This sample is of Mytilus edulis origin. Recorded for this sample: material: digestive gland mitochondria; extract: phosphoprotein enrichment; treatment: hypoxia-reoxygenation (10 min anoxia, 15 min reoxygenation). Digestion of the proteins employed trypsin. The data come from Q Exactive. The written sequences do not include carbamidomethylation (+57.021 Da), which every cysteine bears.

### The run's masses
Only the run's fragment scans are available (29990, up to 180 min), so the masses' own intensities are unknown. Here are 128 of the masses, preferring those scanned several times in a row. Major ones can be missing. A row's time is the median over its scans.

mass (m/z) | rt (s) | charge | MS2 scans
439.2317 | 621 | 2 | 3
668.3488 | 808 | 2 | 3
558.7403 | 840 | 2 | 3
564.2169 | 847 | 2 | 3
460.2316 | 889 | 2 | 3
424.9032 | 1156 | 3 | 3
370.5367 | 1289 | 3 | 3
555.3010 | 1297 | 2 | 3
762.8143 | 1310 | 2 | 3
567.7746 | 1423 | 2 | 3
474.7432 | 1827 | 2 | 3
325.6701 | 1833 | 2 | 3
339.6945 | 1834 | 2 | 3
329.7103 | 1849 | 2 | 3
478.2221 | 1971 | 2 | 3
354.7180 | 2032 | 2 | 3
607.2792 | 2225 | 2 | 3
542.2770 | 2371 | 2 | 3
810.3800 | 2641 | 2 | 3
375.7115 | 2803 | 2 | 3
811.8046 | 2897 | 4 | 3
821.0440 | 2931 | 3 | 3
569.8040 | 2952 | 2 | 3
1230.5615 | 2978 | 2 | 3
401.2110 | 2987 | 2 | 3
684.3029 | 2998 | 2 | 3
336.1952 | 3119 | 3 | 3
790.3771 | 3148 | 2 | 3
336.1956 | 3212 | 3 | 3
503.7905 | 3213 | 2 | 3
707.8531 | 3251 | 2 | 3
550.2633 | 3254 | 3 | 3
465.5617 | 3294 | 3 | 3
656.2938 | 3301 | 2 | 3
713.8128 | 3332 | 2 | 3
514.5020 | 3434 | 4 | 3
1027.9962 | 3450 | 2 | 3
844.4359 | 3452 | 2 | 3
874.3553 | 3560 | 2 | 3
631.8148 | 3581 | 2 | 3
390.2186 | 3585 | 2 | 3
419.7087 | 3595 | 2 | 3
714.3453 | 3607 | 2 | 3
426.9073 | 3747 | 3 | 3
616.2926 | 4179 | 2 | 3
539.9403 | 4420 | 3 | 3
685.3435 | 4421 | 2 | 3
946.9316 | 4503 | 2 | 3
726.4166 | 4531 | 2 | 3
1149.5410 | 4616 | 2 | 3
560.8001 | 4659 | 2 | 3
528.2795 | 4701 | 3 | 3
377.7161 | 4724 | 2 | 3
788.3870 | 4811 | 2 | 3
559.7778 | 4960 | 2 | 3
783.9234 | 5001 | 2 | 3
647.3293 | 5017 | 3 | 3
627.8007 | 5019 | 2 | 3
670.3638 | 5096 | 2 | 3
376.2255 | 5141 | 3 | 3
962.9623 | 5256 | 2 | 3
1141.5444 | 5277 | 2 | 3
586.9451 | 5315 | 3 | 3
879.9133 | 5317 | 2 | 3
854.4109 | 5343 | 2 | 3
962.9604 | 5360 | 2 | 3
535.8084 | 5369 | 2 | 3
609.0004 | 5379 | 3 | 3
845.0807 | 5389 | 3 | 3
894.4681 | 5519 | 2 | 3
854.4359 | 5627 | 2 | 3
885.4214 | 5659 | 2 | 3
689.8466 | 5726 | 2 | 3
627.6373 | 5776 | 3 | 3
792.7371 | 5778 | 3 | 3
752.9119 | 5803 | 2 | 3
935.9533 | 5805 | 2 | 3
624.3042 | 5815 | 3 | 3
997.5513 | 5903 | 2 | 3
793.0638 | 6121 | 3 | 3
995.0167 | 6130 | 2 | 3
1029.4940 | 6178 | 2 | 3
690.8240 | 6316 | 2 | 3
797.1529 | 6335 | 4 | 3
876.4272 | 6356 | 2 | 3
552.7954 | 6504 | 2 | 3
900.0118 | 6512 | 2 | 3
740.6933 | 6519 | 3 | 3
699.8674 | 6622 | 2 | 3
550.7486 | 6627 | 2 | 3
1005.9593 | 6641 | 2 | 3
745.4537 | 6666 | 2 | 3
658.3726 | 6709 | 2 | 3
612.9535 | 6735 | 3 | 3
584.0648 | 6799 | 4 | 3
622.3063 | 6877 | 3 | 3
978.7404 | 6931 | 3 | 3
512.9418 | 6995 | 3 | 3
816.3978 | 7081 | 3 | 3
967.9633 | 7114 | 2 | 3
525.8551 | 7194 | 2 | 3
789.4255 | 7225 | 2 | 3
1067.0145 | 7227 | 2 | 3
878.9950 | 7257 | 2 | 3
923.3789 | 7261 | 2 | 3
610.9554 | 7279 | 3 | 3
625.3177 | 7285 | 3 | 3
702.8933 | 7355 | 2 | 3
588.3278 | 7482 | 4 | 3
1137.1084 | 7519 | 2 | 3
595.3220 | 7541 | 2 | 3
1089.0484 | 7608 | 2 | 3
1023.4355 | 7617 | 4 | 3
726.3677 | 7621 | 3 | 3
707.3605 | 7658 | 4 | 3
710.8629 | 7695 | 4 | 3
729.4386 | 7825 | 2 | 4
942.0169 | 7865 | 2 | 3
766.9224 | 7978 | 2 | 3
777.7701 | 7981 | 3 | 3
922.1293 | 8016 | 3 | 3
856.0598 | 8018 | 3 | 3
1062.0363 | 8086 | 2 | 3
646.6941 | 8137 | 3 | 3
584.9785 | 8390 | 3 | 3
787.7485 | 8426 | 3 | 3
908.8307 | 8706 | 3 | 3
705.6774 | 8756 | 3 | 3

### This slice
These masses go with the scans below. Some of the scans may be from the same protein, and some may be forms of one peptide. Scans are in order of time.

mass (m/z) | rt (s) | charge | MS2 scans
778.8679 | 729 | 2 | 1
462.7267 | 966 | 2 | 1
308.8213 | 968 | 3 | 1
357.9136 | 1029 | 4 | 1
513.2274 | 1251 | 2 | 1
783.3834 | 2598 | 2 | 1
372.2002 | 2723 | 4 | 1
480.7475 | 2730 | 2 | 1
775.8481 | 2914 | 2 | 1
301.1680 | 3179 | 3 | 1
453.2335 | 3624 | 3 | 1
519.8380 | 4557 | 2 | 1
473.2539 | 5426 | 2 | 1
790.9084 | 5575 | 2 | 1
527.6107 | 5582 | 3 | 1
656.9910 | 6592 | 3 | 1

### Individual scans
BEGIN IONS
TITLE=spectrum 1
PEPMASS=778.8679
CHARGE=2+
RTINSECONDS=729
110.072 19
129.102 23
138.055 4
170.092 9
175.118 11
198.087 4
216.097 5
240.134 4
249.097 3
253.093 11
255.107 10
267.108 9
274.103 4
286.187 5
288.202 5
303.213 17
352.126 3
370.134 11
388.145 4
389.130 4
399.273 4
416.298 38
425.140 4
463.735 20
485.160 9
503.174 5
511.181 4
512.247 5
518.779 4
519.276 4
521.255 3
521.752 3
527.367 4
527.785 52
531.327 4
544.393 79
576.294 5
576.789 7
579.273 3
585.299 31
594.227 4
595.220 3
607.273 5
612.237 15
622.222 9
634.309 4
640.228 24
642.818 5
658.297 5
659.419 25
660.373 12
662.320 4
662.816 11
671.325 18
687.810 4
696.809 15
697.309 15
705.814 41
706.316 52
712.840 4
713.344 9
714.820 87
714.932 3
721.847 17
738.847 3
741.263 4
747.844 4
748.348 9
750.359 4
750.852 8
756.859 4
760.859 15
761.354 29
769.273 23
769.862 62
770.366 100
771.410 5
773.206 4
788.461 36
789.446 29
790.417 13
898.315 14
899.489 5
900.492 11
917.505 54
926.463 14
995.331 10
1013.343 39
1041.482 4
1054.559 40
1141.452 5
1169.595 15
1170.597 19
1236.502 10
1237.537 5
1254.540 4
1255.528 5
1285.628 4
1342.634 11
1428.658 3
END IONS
First choice: GGTGDDHEEDKLRK 99%
From: Guanine nucleotide-binding protein G(s) subunit alpha (MEDL_2526, A0A8S3PWI3)
Annotation: 770.366 [prec-H2O(2+) M+1] | 544.393 [y4] | 769.862 [prec-H2O(2+)] | 917.505 [y7] | 527.785 [y8(2+)] | 706.316 [b13(2+) M+1] | 705.814 [b13(2+)] | 1054.559 [y8] | 1013.343 [b10] | 416.298 [y3] | 788.461 [y6] | 585.299 [y9(2+)] | 659.419 [y5] | 640.228 [b7] | 769.273 [b8] | 129.102 [y1-H2O] | 1170.597 [y9 M+1] | 110.072 [imm. H] | 671.325 [y11(2+)] | 721.847 [y12(2+)] | 303.213 [y2] | 612.237 [a7] | 697.309 [b13-NH3(2+)] | 1169.595 [y9] | 696.809 [b13-H2O(2+)] | 898.315 [b9] | 370.134 [b5-H2O] | 662.816 [y11-NH3(2+)] | 253.093 [internal DH] | 995.331 [b10-H2O] | 255.107 [b4-H2O] | 1236.502 [b12-H2O] | 267.108 [internal HE] | 622.222 [b7-H2O] | 485.160 [b6-H2O] | 576.789 [y9-NH3(2+)] | 576.294 [y9-H2O(2+)] | 899.489 [y7-H2O] | 216.097 [b3] | 642.818 [y10(2+)] | 503.174 [b6] | 286.187 [y2-NH3] | 519.276 [y8-NH3(2+)] | 750.359 [y13(2+)] | 662.320 [y11-H2O(2+)] | 399.273 [y3-NH3] | 274.103 [internal TGD] | 425.140 [internal GDDH] | 388.145 [b5] | 511.181 [internal DHEE] | 518.779 [y8-H2O(2+)] | 198.087 [b3-H2O] | 527.367 [y4-NH3] | 712.840 [y12-H2O(2+)] | 389.130 [internal TGDD] | 249.097 [internal HE-H2O]

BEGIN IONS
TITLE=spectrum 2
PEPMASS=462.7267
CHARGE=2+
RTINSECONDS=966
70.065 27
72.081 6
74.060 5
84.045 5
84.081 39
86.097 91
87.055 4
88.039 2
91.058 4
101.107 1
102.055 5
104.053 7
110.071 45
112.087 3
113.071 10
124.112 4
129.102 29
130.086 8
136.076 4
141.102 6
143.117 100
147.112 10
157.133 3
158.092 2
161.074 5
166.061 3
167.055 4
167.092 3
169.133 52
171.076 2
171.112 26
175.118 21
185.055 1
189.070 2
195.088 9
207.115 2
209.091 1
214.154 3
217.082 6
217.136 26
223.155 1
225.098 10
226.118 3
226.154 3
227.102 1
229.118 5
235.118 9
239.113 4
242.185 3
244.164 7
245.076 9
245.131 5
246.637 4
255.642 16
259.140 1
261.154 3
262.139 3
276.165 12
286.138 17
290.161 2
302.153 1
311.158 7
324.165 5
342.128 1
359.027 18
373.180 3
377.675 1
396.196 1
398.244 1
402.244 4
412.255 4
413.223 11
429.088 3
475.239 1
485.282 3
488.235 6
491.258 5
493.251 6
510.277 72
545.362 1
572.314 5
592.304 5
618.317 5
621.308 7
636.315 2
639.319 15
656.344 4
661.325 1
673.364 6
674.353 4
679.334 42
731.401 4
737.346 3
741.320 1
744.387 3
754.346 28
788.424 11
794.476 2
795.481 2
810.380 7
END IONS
First choice: GLDEPHTR 90%
From: Ig-like domain-containing protein (MEDL_3634, A0A8S3PXC4)
Annotation: 143.117 [a2] | 86.097 [imm. L/I] | 510.277 [y4] | 110.071 [imm. H] | 754.346 [y6] | 70.065 [imm. P] | 171.112 [b2] | 175.118 [y1] | 286.138 [b3] | 255.642 [y4(2+)] | 639.319 [y5] | 276.165 [y2] | 413.223 [y3] | 245.076 [internal DE] | 235.118 [internal PH] | 621.308 [y5-H2O] | 311.158 [y5-H2O(2+)] | 493.251 [y4-NH3] | 217.082 [internal DE-CO] | 84.045 [imm. E-H2O] | 102.055 [imm. E] | 74.060 [imm. T] | 229.118 [internal LD] | 239.113 [internal HT] | 246.637 [y4-H2O(2+)] | 112.087 [imm. R-NH3] | 158.092 [y1-NH3] | 88.039 [imm. D] | 209.091 [internal EP-H2O] | 259.140 [y2-NH3] | 396.196 [y3-NH3] | 377.675 [y6(2+)] | 227.102 [internal EP] | 342.128 [internal DEP]

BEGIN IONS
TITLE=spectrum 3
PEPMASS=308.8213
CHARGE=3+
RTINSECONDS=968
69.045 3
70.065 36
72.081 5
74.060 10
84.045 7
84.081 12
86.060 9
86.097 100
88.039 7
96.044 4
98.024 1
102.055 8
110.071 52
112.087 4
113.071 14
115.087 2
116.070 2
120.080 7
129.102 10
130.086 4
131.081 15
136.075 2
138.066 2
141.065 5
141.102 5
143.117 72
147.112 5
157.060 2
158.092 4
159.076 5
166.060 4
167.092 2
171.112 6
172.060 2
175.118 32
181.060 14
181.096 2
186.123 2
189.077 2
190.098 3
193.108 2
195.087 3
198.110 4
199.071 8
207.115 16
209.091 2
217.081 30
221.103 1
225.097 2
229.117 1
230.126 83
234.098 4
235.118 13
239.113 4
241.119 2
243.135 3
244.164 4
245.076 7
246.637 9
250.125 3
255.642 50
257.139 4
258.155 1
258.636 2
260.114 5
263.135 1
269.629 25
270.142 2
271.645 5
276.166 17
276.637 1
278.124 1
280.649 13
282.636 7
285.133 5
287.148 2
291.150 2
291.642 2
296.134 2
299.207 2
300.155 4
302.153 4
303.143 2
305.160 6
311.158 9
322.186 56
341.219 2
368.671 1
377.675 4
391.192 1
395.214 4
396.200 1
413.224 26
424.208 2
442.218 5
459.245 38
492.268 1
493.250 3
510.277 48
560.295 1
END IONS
The same neutral mass as scan 2, in a different charge state and at about the same time. Recurring here: that scan's b2, y1, y2, y3, y4, y4(2+) and y6(2+).
First choice: GLDEPHTR 95%
From: Ig-like domain-containing protein (MEDL_3634, A0A8S3PXC4)
Annotation: 86.097 [imm. L/I] | 143.117 [a2] | 110.071 [imm. H] | 255.642 [y4(2+)] | 510.277 [y4] | 70.065 [imm. P] | 175.118 [y1] | 217.081 [internal DE-CO] | 413.224 [y3] | 276.166 [y2] | 207.115 [y3(2+)] | 235.118 [internal PH] | 74.060 [imm. T] | 311.158 [y5-H2O(2+)] | 246.637 [y4-H2O(2+)] | 102.055 [imm. E] | 84.045 [imm. E-H2O] | 88.039 [imm. D] | 245.076 [internal DE] | 171.112 [b2] | 239.113 [internal HT] | 158.092 [y1-NH3] | 112.087 [imm. R-NH3] | 198.110 [y3-H2O(2+)] | 395.214 [y3-H2O] | 377.675 [y6(2+)] | 493.250 [y4-NH3] | 303.143 [prec-NH3(3+)] | 221.103 [internal HT-H2O] | 229.117 [internal LD] | 396.200 [y3-NH3] | 258.155 [y2-H2O] | 492.268 [y4-H2O] | 368.671 [y6-H2O(2+)]

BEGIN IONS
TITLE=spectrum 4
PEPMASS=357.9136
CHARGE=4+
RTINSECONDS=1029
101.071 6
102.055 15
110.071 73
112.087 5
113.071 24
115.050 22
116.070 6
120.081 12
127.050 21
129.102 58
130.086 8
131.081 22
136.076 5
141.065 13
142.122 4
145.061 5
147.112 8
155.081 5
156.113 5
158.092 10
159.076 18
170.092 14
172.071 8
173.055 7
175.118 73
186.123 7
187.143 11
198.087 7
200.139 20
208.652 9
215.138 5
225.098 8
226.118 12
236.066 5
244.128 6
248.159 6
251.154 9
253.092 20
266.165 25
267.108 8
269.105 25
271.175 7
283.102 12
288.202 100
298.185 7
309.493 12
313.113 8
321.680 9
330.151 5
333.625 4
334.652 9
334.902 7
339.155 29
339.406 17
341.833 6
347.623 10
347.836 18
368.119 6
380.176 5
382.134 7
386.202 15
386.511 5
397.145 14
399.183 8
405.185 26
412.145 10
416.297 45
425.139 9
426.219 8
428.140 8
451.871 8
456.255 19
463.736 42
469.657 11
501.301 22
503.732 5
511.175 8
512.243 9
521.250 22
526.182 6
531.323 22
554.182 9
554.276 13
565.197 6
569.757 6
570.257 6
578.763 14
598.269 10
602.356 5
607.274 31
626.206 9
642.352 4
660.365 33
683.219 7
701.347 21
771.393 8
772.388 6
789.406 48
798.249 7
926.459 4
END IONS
Against scan 1, the neutral mass is about 128.10 Da lighter. Moved by the same mass: that scan's y2 to 175.118 (y1 here), y3 to 288.202 (y2 here), y4 to 416.297 (y3 here), y5 to 531.323 (y4 here), y6 to 660.365 (y5 here).
First choice: GGTGDDHEEDKLR 99%
From: Guanine nucleotide-binding protein G(s) subunit alpha (MEDL_2526, A0A8S3PWI3)
Annotation: 288.202 [y2] | 110.071 [imm. H] | 175.118 [y1] | 789.406 [y6] | 416.297 [y3] | 463.736 [y7(2+)] | 660.365 [y5] | 607.274 [y10(2+)] | 405.185 [y10(3+)] | 266.165 [y4(2+)] | 131.081 [internal GT-CO] | 521.250 [y8(2+)] | 115.050 [b2] | 531.323 [y4] | 253.092 [internal DH] | 200.139 [y3-NH3(2+)] | 347.836 [y8(3+)] | 159.076 [internal GT] | 102.055 [imm. E] | 386.202 [y6-H2O(2+)] | 578.763 [y9(2+)] | 141.065 [internal GT-H2O] | 309.493 [y7(3+)] | 598.269 [y10-H2O(2+)] | 158.092 [y1-NH3] | 321.680 [y5-H2O(2+)] | 208.652 [y3(2+)] | 512.243 [y8-H2O(2+)] | 425.139 [internal GDDH] | 225.098 [internal DH-CO] | 267.108 [internal HE] | 511.175 [internal DHEE] | 771.393 [y6-H2O] | 271.175 [y2-NH3] | 173.055 [internal GD] | 382.134 [internal DHE] | 198.087 [b3-H2O] | 570.257 [y9-H2O(2+) M+1] | 772.388 [y6-NH3] | 569.757 [y9-H2O(2+)] | 368.119 [internal DDH] | 244.128 [internal DK] | 112.087 [imm. R-NH3] | 145.061 [internal GD-CO] | 642.352 [y5-H2O] | 926.459 [y7]

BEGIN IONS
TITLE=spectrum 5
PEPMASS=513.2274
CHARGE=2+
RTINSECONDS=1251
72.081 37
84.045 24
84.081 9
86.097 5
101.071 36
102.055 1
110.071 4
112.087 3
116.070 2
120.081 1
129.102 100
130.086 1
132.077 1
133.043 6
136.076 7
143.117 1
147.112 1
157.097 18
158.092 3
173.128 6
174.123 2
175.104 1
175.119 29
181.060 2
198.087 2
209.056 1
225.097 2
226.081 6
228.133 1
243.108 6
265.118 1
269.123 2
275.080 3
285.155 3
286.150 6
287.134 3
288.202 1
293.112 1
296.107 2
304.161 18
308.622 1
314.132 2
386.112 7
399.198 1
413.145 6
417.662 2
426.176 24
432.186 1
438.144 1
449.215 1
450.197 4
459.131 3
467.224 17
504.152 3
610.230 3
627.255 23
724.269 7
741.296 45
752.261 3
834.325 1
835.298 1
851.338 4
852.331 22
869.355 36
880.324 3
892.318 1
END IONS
First choice: GVQNCYER 99%
From: Guanine nucleotide-binding protein G(s) subunit alpha (MEDL_2526, A0A8S3PWI3)
Annotation: 129.102 [a2] | 741.296 [y5] | 72.081 [imm. V] | 869.355 [y6] | 101.071 [imm. Q] | 175.119 [y1] | 426.176 [y6-H2O(2+)] | 84.045 [imm. E-H2O] | 627.255 [y4] | 852.331 [y6-NH3] | 304.161 [y2] | 157.097 [b2] | 467.224 [y3] | 724.269 [y5-NH3] | 136.076 [imm. Y] | 133.043 [imm. C(cam)] | 286.150 [y2-H2O] | 243.108 [internal QN] | 450.197 [y3-NH3] | 851.338 [b7] | 112.087 [imm. R-NH3] | 287.134 [y2-NH3] | 610.230 [y4-NH3] | 158.092 [y1-NH3] | 275.080 [internal NC] | 285.155 [b3] | 314.132 [y4(2+)] | 438.144 [internal NCY] | 102.055 [imm. E] | 293.112 [internal YE] | 399.198 [b4] | 265.118 [internal YE-CO] | 228.133 [internal VQ] | 449.215 [y3-H2O]

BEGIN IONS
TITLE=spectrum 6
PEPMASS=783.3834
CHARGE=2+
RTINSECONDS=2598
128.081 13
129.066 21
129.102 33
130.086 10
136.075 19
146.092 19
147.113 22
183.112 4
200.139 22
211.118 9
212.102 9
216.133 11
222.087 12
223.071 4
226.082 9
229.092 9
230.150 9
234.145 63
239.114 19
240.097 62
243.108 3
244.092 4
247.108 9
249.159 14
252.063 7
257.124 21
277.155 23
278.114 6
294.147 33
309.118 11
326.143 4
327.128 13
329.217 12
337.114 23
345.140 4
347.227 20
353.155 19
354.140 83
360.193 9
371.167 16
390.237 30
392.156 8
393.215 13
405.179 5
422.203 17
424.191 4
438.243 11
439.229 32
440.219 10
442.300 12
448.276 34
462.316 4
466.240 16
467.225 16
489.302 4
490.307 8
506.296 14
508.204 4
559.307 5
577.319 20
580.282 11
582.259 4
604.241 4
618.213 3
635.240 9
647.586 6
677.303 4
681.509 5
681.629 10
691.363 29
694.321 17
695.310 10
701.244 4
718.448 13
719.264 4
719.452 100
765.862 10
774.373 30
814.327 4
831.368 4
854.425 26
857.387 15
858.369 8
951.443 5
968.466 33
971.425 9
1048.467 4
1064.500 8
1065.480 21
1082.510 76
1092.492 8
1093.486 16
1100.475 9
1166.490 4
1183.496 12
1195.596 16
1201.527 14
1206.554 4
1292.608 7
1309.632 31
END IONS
First choice: QQNINNYNETISK 99%
From: SH3 domain-containing protein (MEDL_40552, A0A8S3T9U4)
Annotation: 354.140 [b3-NH3] | 1082.510 [y9] | 234.145 [y2] | 240.097 [b2-NH3] | 448.276 [y4] | 968.466 [y8] | 129.102 [y1-H2O] | 1309.632 [y11] | 774.373 [prec-H2O(2+)] | 691.363 [y6] | 854.425 [y7] | 147.113 [y1] | 257.124 [b2] | 1065.480 [y9-NH3] | 347.227 [y3] | 577.319 [y5] | 239.114 [b2-H2O] | 136.075 [imm. Y] | 353.155 [b3-H2O] | 694.321 [b6-H2O] | 466.240 [b4-H2O] | 371.167 [b3] | 1195.596 [y10] | 467.225 [b4-NH3] | 857.387 [b7-H2O] | 1201.527 [b10-H2O] | 327.128 [internal NET-H2O] | 329.217 [y3-H2O] | 580.282 [b5-H2O] | 216.133 [y2-H2O] | 130.086 [y1-NH3] | 695.310 [b6-NH3] | 229.092 [internal NN] | 1100.475 [b9-H2O] | 971.425 [b8-H2O] | 226.082 [internal NE-H2O] | 392.156 [internal NNY] | 858.369 [b7-NH3] | 1064.500 [y9-H2O] | 1292.608 [y11-NH3] | 278.114 [internal NY] | 951.443 [y8-NH3] | 559.307 [y5-H2O] | 244.092 [internal NE] | 508.204 [internal YNET] | 345.140 [internal NET] | 243.108 [internal QN]

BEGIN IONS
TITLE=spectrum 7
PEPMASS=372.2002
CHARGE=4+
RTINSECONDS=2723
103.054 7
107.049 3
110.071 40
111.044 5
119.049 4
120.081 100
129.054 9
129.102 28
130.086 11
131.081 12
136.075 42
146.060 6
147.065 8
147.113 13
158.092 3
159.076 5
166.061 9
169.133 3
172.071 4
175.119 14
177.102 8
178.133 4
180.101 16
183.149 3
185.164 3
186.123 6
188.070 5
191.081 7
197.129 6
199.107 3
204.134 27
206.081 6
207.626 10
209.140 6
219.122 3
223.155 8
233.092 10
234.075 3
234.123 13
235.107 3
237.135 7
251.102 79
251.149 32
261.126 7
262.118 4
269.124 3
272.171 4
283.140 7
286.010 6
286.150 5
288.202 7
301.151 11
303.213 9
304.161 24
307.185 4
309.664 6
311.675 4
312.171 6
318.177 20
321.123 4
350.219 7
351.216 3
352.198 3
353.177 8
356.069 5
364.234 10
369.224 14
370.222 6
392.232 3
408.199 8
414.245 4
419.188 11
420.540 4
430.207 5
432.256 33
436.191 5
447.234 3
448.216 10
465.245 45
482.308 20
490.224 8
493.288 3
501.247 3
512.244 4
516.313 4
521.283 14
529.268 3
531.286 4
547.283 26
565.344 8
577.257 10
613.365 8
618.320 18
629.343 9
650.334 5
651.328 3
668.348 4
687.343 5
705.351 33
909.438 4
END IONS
First choice: ILHVNGFSADERK 99%
From: Guanine nucleotide-binding protein G(s) subunit alpha (MEDL_2526, A0A8S3PWI3)
Annotation: 120.081 [imm. F] | 110.071 [imm. H] | 705.351 [y6] | 432.256 [y3] | 129.102 [y1-H2O] | 547.283 [y4] | 618.320 [y5] | 147.113 [y1] | 130.086 [y1-NH3] | 301.151 [y5-NH3(2+)] | 364.234 [b3] | 207.626 [y3-H2O(2+)] | 303.213 [y2] | 408.199 [internal HVNG] | 353.177 [y6(2+)] | 350.219 [internal LHV] | 309.664 [y5(2+)] | 687.343 [y6-H2O] | 414.245 [y3-H2O] | 512.244 [y9(2+)] | 909.438 [y8] | 420.540 [y11(3+)] | 447.234 [b12(3+)] | 529.268 [y4-H2O]

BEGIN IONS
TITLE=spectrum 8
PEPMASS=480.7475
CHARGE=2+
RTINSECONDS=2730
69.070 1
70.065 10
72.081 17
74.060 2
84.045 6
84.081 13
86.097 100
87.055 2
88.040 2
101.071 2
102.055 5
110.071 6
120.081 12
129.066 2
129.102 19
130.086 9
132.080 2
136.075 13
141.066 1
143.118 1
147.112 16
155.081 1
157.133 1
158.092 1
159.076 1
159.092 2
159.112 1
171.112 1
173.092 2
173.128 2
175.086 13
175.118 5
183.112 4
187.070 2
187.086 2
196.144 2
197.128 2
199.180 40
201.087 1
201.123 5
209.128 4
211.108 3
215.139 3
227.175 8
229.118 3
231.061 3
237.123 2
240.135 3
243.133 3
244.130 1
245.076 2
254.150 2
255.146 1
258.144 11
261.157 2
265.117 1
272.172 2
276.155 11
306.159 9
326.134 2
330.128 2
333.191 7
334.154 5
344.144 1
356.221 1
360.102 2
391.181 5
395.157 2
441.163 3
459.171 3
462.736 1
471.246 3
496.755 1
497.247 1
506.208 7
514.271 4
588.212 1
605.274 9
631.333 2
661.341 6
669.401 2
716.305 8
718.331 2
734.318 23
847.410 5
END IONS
First choice: LIEVDDEK 99%
From: 40S ribosomal protein S6 (MEDL_10260, A0A8S3QFE6)
Annotation: 86.097 [imm. L/I] | 199.180 [a2] | 734.318 [y6] | 129.102 [y1-H2O] | 72.081 [imm. V] | 147.112 [y1] | 84.081 [imm. K-NH3] | 258.144 [y2-H2O] | 276.155 [y2] | 605.274 [y5] | 130.086 [y1-NH3] | 227.175 [b2] | 716.305 [y6-H2O] | 506.208 [y4] | 84.045 [imm. E-H2O] | 391.181 [y3] | 201.123 [internal EV-CO] | 102.055 [imm. E] | 847.410 [y7] | 215.139 [internal IE-CO] | 243.133 [internal IE] | 459.171 [internal EVDD] | 231.061 [internal DD] | 229.118 [internal EV] | 211.108 [internal EV-H2O] | 326.134 [internal EVD-H2O] | 88.040 [imm. D] | 245.076 [internal DE] | 360.102 [internal DDE] | 330.128 [internal VDD] | 344.144 [internal EVD] | 356.221 [b3]

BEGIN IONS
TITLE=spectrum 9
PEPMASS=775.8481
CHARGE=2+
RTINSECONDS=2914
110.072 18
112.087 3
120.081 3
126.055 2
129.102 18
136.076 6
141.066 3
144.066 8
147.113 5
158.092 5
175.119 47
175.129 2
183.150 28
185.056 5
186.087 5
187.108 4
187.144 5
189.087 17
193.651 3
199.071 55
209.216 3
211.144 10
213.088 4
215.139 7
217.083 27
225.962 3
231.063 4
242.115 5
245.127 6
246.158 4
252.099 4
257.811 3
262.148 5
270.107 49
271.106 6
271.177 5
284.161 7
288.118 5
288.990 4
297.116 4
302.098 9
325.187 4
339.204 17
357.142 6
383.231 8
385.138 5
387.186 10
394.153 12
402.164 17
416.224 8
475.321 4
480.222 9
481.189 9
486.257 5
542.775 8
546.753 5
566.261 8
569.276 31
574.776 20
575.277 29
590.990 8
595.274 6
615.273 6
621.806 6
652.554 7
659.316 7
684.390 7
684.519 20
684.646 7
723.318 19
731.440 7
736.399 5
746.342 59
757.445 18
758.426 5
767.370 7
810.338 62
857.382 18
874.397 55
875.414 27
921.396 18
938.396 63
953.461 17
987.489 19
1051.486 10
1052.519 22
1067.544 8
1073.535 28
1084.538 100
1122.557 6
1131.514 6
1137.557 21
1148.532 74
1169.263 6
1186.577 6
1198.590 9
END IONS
First choice: DTANPLQSNESM[Oxidation]AR via the M+1 peak 99%
From: SH3 domain-containing protein (MEDL_40552, A0A8S3T9U4)
Annotation: 1084.538 [y10-CH4SO] | 1148.532 [y10] | 938.396 [y8] | 810.338 [y7] | 746.342 [y7-CH4SO] | 874.397 [y8-CH4SO] | 199.071 [b2-H2O] | 270.107 [b3-H2O] | 175.119 [y1] | 575.277 [y10(2+) M+1] | 217.083 [b2] | 574.776 [y10(2+)] | 723.318 [y6] | 987.489 [y9-CH4SO] | 339.204 [internal PLQ] | 189.087 [a2] | 402.164 [b4] | 1051.486 [y9] | 480.222 [y4] | 542.775 [y10-CH4SO(2+)] | 416.224 [y4-CH4SO] | 566.261 [y10-NH3(2+)] | 595.274 [b6-NH3] | 1131.514 [y10-NH3] | 385.138 [b4-NH3] | 158.092 [y1-NH3] | 288.118 [b3] | 325.187 [internal NPL] | 246.158 [y2] | 112.087 [imm. R-NH3]

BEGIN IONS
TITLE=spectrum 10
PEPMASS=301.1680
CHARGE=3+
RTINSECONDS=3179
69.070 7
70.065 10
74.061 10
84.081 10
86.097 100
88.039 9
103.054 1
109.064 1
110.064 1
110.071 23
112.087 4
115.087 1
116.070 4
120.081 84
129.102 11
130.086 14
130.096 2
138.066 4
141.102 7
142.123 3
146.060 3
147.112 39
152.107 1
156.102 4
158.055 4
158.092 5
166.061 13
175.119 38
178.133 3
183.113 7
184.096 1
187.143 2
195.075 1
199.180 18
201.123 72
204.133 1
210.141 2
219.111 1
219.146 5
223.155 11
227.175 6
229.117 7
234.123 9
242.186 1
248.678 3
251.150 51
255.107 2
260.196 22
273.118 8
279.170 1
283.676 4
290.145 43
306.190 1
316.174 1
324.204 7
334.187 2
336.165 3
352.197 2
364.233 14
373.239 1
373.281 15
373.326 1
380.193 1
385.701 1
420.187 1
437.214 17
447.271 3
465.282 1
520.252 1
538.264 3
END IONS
First choice: IHLTFDR 99%
From: SH3 domain-containing protein (MEDL_40552, A0A8S3T9U4)
Annotation: 86.097 [imm. L/I] | 120.081 [imm. F] | 251.150 [b2] | 290.145 [y2] | 175.119 [y1] | 110.071 [imm. H] | 437.214 [y3] | 364.233 [b3] | 223.155 [a2] | 74.061 [imm. T] | 88.039 [imm. D] | 273.118 [y2-NH3] | 158.092 [y1-NH3] | 112.087 [imm. R-NH3] | 447.271 [b4-H2O] | 538.264 [y4] | 334.187 [internal HLT-H2O] | 352.197 [internal HLT] | 465.282 [b4] | 219.111 [y3(2+)] | 520.252 [y4-H2O] | 385.701 [y6-H2O(2+)] | 420.187 [y3-NH3]

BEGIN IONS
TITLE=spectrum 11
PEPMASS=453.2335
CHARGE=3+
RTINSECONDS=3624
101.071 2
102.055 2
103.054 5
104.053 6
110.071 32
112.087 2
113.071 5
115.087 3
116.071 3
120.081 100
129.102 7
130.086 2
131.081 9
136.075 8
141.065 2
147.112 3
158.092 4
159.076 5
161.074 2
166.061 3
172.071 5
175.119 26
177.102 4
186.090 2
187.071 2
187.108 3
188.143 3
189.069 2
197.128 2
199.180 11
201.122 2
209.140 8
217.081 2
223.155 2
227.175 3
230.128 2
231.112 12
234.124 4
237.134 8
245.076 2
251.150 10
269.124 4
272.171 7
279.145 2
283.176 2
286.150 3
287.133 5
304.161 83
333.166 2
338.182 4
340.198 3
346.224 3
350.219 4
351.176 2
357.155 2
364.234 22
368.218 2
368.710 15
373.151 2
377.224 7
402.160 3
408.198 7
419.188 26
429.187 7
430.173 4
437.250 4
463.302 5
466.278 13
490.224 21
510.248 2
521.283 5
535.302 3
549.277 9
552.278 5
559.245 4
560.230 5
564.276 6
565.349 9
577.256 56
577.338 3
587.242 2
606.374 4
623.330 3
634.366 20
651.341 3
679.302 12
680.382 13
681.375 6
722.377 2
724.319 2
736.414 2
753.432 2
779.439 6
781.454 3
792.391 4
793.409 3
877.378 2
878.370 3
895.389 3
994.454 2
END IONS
Relative to scan 7, the neutral mass is about 128.09 Da lighter. Shared peaks include scan 7's b3. Shifted by that mass: scan 7's y2 to 175.119 (y1 here), y3 to 304.161 (y2 here), y4 to 419.188 (y3 here), y5 to 490.224 (y4 here), y6 to 577.256 (y5 here).
First choice: ILHVNGFSADER 99%
From: Guanine nucleotide-binding protein G(s) subunit alpha (MEDL_2526, A0A8S3PWI3)
Annotation: 120.081 [imm. F] | 304.161 [y2] | 577.256 [y5] | 110.071 [imm. H] | 419.188 [y3] | 175.119 [y1] | 364.234 [b3] | 490.224 [y4] | 634.366 [b6] | 199.180 [a2] | 251.150 [internal LH] | 131.081 [internal SA-CO] | 209.140 [internal HV-CO] | 237.134 [internal HV] | 408.198 [internal HVNG] | 159.076 [internal SA] | 463.302 [b4] | 287.133 [y2-NH3] | 560.230 [y5-NH3] | 172.071 [internal NG] | 158.092 [y1-NH3] | 559.245 [y5-H2O] | 350.219 [internal LHV] | 606.374 [a6] | 286.150 [y2-H2O] | 227.175 [b2] | 346.224 [b3-H2O] | 402.160 [y3-NH3] | 895.389 [y8] | 878.370 [y8-NH3] | 351.176 [internal HVN] | 217.081 [internal DE-CO] | 245.076 [internal DE] | 994.454 [y9] | 877.378 [y8-H2O] | 102.055 [imm. E] | 187.071 [internal AD] | 223.155 [internal LH-CO] | 112.087 [imm. R-NH3] | 141.065 [internal SA-H2O] | 724.319 [y6]

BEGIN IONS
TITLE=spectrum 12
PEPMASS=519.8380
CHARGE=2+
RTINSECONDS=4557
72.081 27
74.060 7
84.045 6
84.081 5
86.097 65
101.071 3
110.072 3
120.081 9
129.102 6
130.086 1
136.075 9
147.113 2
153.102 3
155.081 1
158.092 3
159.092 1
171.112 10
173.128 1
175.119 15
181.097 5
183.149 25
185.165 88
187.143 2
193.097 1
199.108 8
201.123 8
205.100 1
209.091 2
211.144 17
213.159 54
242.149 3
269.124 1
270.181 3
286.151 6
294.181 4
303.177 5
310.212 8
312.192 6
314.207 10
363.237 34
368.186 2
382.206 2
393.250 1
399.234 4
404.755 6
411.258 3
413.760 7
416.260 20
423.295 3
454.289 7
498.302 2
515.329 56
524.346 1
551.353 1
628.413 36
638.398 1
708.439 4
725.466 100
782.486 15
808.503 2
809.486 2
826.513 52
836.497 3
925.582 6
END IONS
First choice: LVTPIVLQR 99%
From: 40S ribosomal protein S6 (MEDL_10260, A0A8S3QFE6)
Annotation: 725.466 [y6] | 185.165 [a2] | 86.097 [imm. L/I] | 515.329 [y4] | 213.159 [b2] | 826.513 [y7] | 628.413 [y5] | 363.237 [y6(2+)] | 72.081 [imm. V] | 183.149 [internal PI-CO] | 416.260 [y3] | 211.144 [internal PI] | 175.119 [y1] | 171.112 [internal TP-CO] | 314.207 [b3] | 201.123 [internal VT] | 310.212 [internal PIV] | 199.108 [internal TP] | 413.760 [y7(2+)] | 74.060 [imm. T] | 454.289 [y8-H2O(2+)] | 312.192 [internal TPI] | 84.045 [imm. Q-NH3] | 286.151 [y2-NH3] | 925.582 [y8] | 404.755 [y7-H2O(2+)] | 181.097 [internal TP-H2O] | 303.177 [y2] | 708.439 [y6-NH3] | 294.181 [internal TPI-H2O] | 399.234 [y3-NH3] | 411.258 [b4] | 423.295 [internal PIVL] | 242.149 [internal LQ] | 158.092 [y1-NH3] | 101.071 [imm. Q] | 808.503 [y7-H2O] | 809.486 [y7-NH3] | 498.302 [y4-NH3] | 524.346 [b5] | 173.128 [internal VT-CO] | 551.353 [internal PIVLQ] | 393.250 [b4-H2O]

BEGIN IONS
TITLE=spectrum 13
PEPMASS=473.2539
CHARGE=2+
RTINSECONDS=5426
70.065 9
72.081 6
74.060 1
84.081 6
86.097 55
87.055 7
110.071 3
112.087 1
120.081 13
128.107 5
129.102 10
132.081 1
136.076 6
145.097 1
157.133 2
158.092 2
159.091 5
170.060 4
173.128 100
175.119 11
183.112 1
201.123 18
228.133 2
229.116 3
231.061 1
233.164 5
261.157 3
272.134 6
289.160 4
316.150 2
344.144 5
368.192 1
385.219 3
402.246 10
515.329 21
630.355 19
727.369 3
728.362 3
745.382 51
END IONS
First choice: SLDDLLNR 99%
From: SH3 domain-containing protein (MEDL_40552, A0A8S3T9U4)
Annotation: 173.128 [a2] | 86.097 [imm. L/I] | 745.382 [y6] | 515.329 [y4] | 630.355 [y5] | 201.123 [b2] | 175.119 [y1] | 402.246 [y3] | 87.055 [imm. N] | 272.134 [y2-NH3] | 344.144 [internal LDD] | 289.160 [y2] | 229.116 [internal LD] | 727.369 [y6-H2O] | 385.219 [y3-NH3] | 728.362 [y6-NH3] | 316.150 [b3] | 158.092 [y1-NH3] | 228.133 [internal LN] | 112.087 [imm. R-NH3] | 183.112 [b2-H2O] | 231.061 [internal DD]

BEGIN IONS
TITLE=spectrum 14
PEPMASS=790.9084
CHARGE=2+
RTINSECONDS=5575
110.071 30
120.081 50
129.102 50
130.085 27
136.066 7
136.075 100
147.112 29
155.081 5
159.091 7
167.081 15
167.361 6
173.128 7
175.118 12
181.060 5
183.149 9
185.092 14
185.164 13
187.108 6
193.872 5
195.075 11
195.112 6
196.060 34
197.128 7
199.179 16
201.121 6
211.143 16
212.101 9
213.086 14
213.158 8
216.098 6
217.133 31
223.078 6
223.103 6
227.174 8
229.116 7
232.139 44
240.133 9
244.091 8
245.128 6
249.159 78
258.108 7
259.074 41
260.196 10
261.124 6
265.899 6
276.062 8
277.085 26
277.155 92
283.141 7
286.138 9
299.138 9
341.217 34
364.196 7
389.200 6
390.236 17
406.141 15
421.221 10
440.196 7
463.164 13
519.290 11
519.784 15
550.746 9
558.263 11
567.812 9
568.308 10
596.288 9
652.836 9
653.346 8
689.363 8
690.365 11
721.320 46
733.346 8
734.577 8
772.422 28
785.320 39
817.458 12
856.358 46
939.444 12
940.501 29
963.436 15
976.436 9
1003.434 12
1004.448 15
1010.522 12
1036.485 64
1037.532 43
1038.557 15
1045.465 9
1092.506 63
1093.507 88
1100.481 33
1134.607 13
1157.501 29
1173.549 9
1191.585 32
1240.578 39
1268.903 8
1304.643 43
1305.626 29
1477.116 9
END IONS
First choice: YLLVCDKWDQLK 99%
From: SH3 domain-containing protein (MEDL_40552, A0A8S3T9U4)
Annotation: 136.075 [imm. Y] | 277.155 [b2] | 249.159 [a2] | 1092.506 [y8] | 129.102 [y1-H2O] | 1304.643 [y10] | 1191.585 [y9] | 147.112 [y1] | 130.085 [y1-NH3] | 390.236 [b3] | 817.458 [y6] | 558.263 [internal KWDQ] | 260.196 [y2] | 1173.549 [y9-H2O] | 652.836 [y10(2+)] | 596.288 [y9(2+)] | 689.363 [y5] | 159.091 [imm. W]

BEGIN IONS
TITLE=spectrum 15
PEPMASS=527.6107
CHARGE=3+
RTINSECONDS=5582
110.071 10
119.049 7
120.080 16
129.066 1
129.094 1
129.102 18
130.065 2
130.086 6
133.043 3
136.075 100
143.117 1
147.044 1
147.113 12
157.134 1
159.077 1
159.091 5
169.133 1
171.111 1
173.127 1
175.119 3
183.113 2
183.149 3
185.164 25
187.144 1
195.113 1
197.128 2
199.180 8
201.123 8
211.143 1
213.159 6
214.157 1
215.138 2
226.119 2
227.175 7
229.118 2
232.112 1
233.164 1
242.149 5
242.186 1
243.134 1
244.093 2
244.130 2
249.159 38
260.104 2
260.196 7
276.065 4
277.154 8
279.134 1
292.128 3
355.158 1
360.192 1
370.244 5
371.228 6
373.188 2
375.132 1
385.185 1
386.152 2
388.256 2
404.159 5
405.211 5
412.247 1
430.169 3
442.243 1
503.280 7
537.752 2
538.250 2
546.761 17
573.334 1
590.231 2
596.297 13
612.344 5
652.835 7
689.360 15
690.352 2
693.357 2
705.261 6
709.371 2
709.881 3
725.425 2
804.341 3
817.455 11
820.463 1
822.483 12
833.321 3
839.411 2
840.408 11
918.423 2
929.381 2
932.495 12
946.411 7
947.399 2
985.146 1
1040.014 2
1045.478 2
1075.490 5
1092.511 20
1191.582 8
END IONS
Same neutral mass as scan 14, at another charge and at about the same time. Recurring here: scan 14's y1, y2, y5, y6, y8, y9, y9(2+) and y10(2+).
First choice: YLLVCDKWDQLK 99%
From: SH3 domain-containing protein (MEDL_40552, A0A8S3T9U4)
Annotation: 136.075 [imm. Y] | 249.159 [a2] | 185.164 [internal LV-CO] | 1092.511 [y8] | 129.102 [y1-H2O] | 546.761 [y8(2+)] | 689.360 [y5] | 596.297 [y9(2+)] | 147.113 [y1] | 817.455 [y6] | 199.180 [internal LL-CO] | 1191.582 [y9] | 277.154 [b2] | 227.175 [internal LL] | 652.835 [y10(2+)] | 503.280 [y4] | 260.196 [y2] | 371.228 [y3-NH3] | 130.086 [y1-NH3] | 213.159 [internal LV] | 242.149 [internal QL] | 159.091 [imm. W] | 404.159 [internal CDK] | 1075.490 [y8-NH3] | 370.244 [y3-H2O] | 276.065 [internal CD] | 430.169 [internal WDQ] | 133.043 [imm. C(cam)] | 388.256 [y3] | 538.250 [y8-NH3(2+)] | 537.752 [y8-H2O(2+)] | 709.371 [y11(2+)] | 373.188 [internal LVC] | 244.093 [internal DQ] | 260.104 [internal VC] | 244.130 [internal DK] | 375.132 [internal VCD] | 232.112 [internal VC-CO] | 242.186 [y2-H2O]

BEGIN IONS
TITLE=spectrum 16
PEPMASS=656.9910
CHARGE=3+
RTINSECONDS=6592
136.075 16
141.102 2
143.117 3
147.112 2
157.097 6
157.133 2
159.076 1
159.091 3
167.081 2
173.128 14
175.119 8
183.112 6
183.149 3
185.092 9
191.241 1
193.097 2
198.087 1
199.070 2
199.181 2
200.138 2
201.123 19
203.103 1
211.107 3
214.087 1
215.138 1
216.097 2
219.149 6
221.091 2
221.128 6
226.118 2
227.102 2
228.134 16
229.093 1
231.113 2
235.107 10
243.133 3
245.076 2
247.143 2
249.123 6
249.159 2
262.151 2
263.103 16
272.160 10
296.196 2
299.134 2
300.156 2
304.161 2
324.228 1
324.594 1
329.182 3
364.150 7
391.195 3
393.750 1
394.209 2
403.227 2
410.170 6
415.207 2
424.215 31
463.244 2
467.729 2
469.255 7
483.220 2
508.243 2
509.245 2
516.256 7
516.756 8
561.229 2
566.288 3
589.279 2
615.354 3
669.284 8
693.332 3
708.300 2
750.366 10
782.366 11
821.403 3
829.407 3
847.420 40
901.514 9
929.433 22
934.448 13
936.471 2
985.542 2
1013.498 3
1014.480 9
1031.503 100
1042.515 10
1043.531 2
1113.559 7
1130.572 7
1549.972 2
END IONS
First choice: INTTFDFVPSPGSHFFR 99%
From: BCS1 (MEDL_54450, A0A8S3U941)
Annotation: 1031.503 [y9] | 847.420 [y7] | 424.215 [y7(2+)] | 228.134 [b2] | 263.103 [internal FD] | 934.448 [y8] | 235.107 [internal FD-CO] | 750.366 [y6] | 185.092 [internal PS] | 1014.480 [y9-NH3] | 516.756 [y9(2+) M+1] | 175.119 [y1] | 469.255 [y3] | 516.256 [y9(2+)] | 1130.572 [y10] | 364.150 [internal TFD] | 221.128 [internal TF-CO] | 157.097 [internal PS-CO] | 219.149 [internal FV-CO] | 249.123 [internal TF] | 410.170 [internal FDF] | 1013.498 [y9-H2O] | 829.407 [y7-H2O] | 211.107 [b2-NH3] | 329.182 [b3] | 200.138 [a2] | 216.097 [internal NT] | 467.729 [y8(2+)] | 231.113 [internal TF-H2O] | 167.081 [internal PS-H2O] | 415.207 [y7-H2O(2+)] | 247.143 [internal FV] | 203.103 [internal TT] | 198.087 [internal NT-H2O]

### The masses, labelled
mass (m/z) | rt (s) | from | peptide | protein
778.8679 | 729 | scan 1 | GGTGDDHEEDKLRK | Guanine nucleotide-binding protein G(s) subunit alpha (A0A8S3PWI3)
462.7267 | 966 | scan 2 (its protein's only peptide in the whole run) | GLDEPHTR | Ig-like domain-containing protein (A0A8S3PXC4) (rests on one peptide)
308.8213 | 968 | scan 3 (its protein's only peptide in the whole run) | GLDEPHTR | Ig-like domain-containing protein (A0A8S3PXC4) (rests on one peptide)
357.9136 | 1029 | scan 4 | GGTGDDHEEDKLR | Guanine nucleotide-binding protein G(s) subunit alpha (A0A8S3PWI3)
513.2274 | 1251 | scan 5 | GVQNCYER | Guanine nucleotide-binding protein G(s) subunit alpha (A0A8S3PWI3)
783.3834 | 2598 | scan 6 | QQNINNYNETISK | SH3 domain-containing protein (A0A8S3T9U4)
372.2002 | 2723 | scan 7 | ILHVNGFSADERK | Guanine nucleotide-binding protein G(s) subunit alpha (A0A8S3PWI3)
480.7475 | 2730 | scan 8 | LIEVDDEK | 40S ribosomal protein S6 (A0A8S3QFE6)
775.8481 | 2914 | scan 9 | DTANPLQSNESM[Oxidation]AR via the M+1 peak | SH3 domain-containing protein (A0A8S3T9U4)
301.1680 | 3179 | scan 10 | IHLTFDR | SH3 domain-containing protein (A0A8S3T9U4)
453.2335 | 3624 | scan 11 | ILHVNGFSADER | Guanine nucleotide-binding protein G(s) subunit alpha (A0A8S3PWI3)
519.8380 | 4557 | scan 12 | LVTPIVLQR | 40S ribosomal protein S6 (A0A8S3QFE6)
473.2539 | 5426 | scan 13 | SLDDLLNR | SH3 domain-containing protein (A0A8S3T9U4)
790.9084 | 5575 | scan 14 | YLLVCDKWDQLK | SH3 domain-containing protein (A0A8S3T9U4)
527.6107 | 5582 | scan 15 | YLLVCDKWDQLK | SH3 domain-containing protein (A0A8S3T9U4)
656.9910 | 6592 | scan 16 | INTTFDFVPSPGSHFFR | BCS1 (A0A8S3U941)

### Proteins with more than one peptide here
- Scans 1, 4, 5, 7 and 11: 5 peptides of Guanine nucleotide-binding protein G(s) subunit alpha (MEDL_2526, A0A8S3PWI3). These scans cover residues 8-21, 63-75 and 144-151 of its 193 residues.
- Scans 6, 9, 10, 13, 14 and 15: 5 peptides of SH3 domain-containing protein (MEDL_40552, A0A8S3T9U4). These scans cover residues 79-91, 160-173, 227-233, 462-469 and 492-503 of its 882 residues.
- Scans 8 and 12: 2 peptides of 40S ribosomal protein S6 (MEDL_10260, A0A8S3QFE6). These scans cover residues 15-22 and 180-188 of its 242 residues.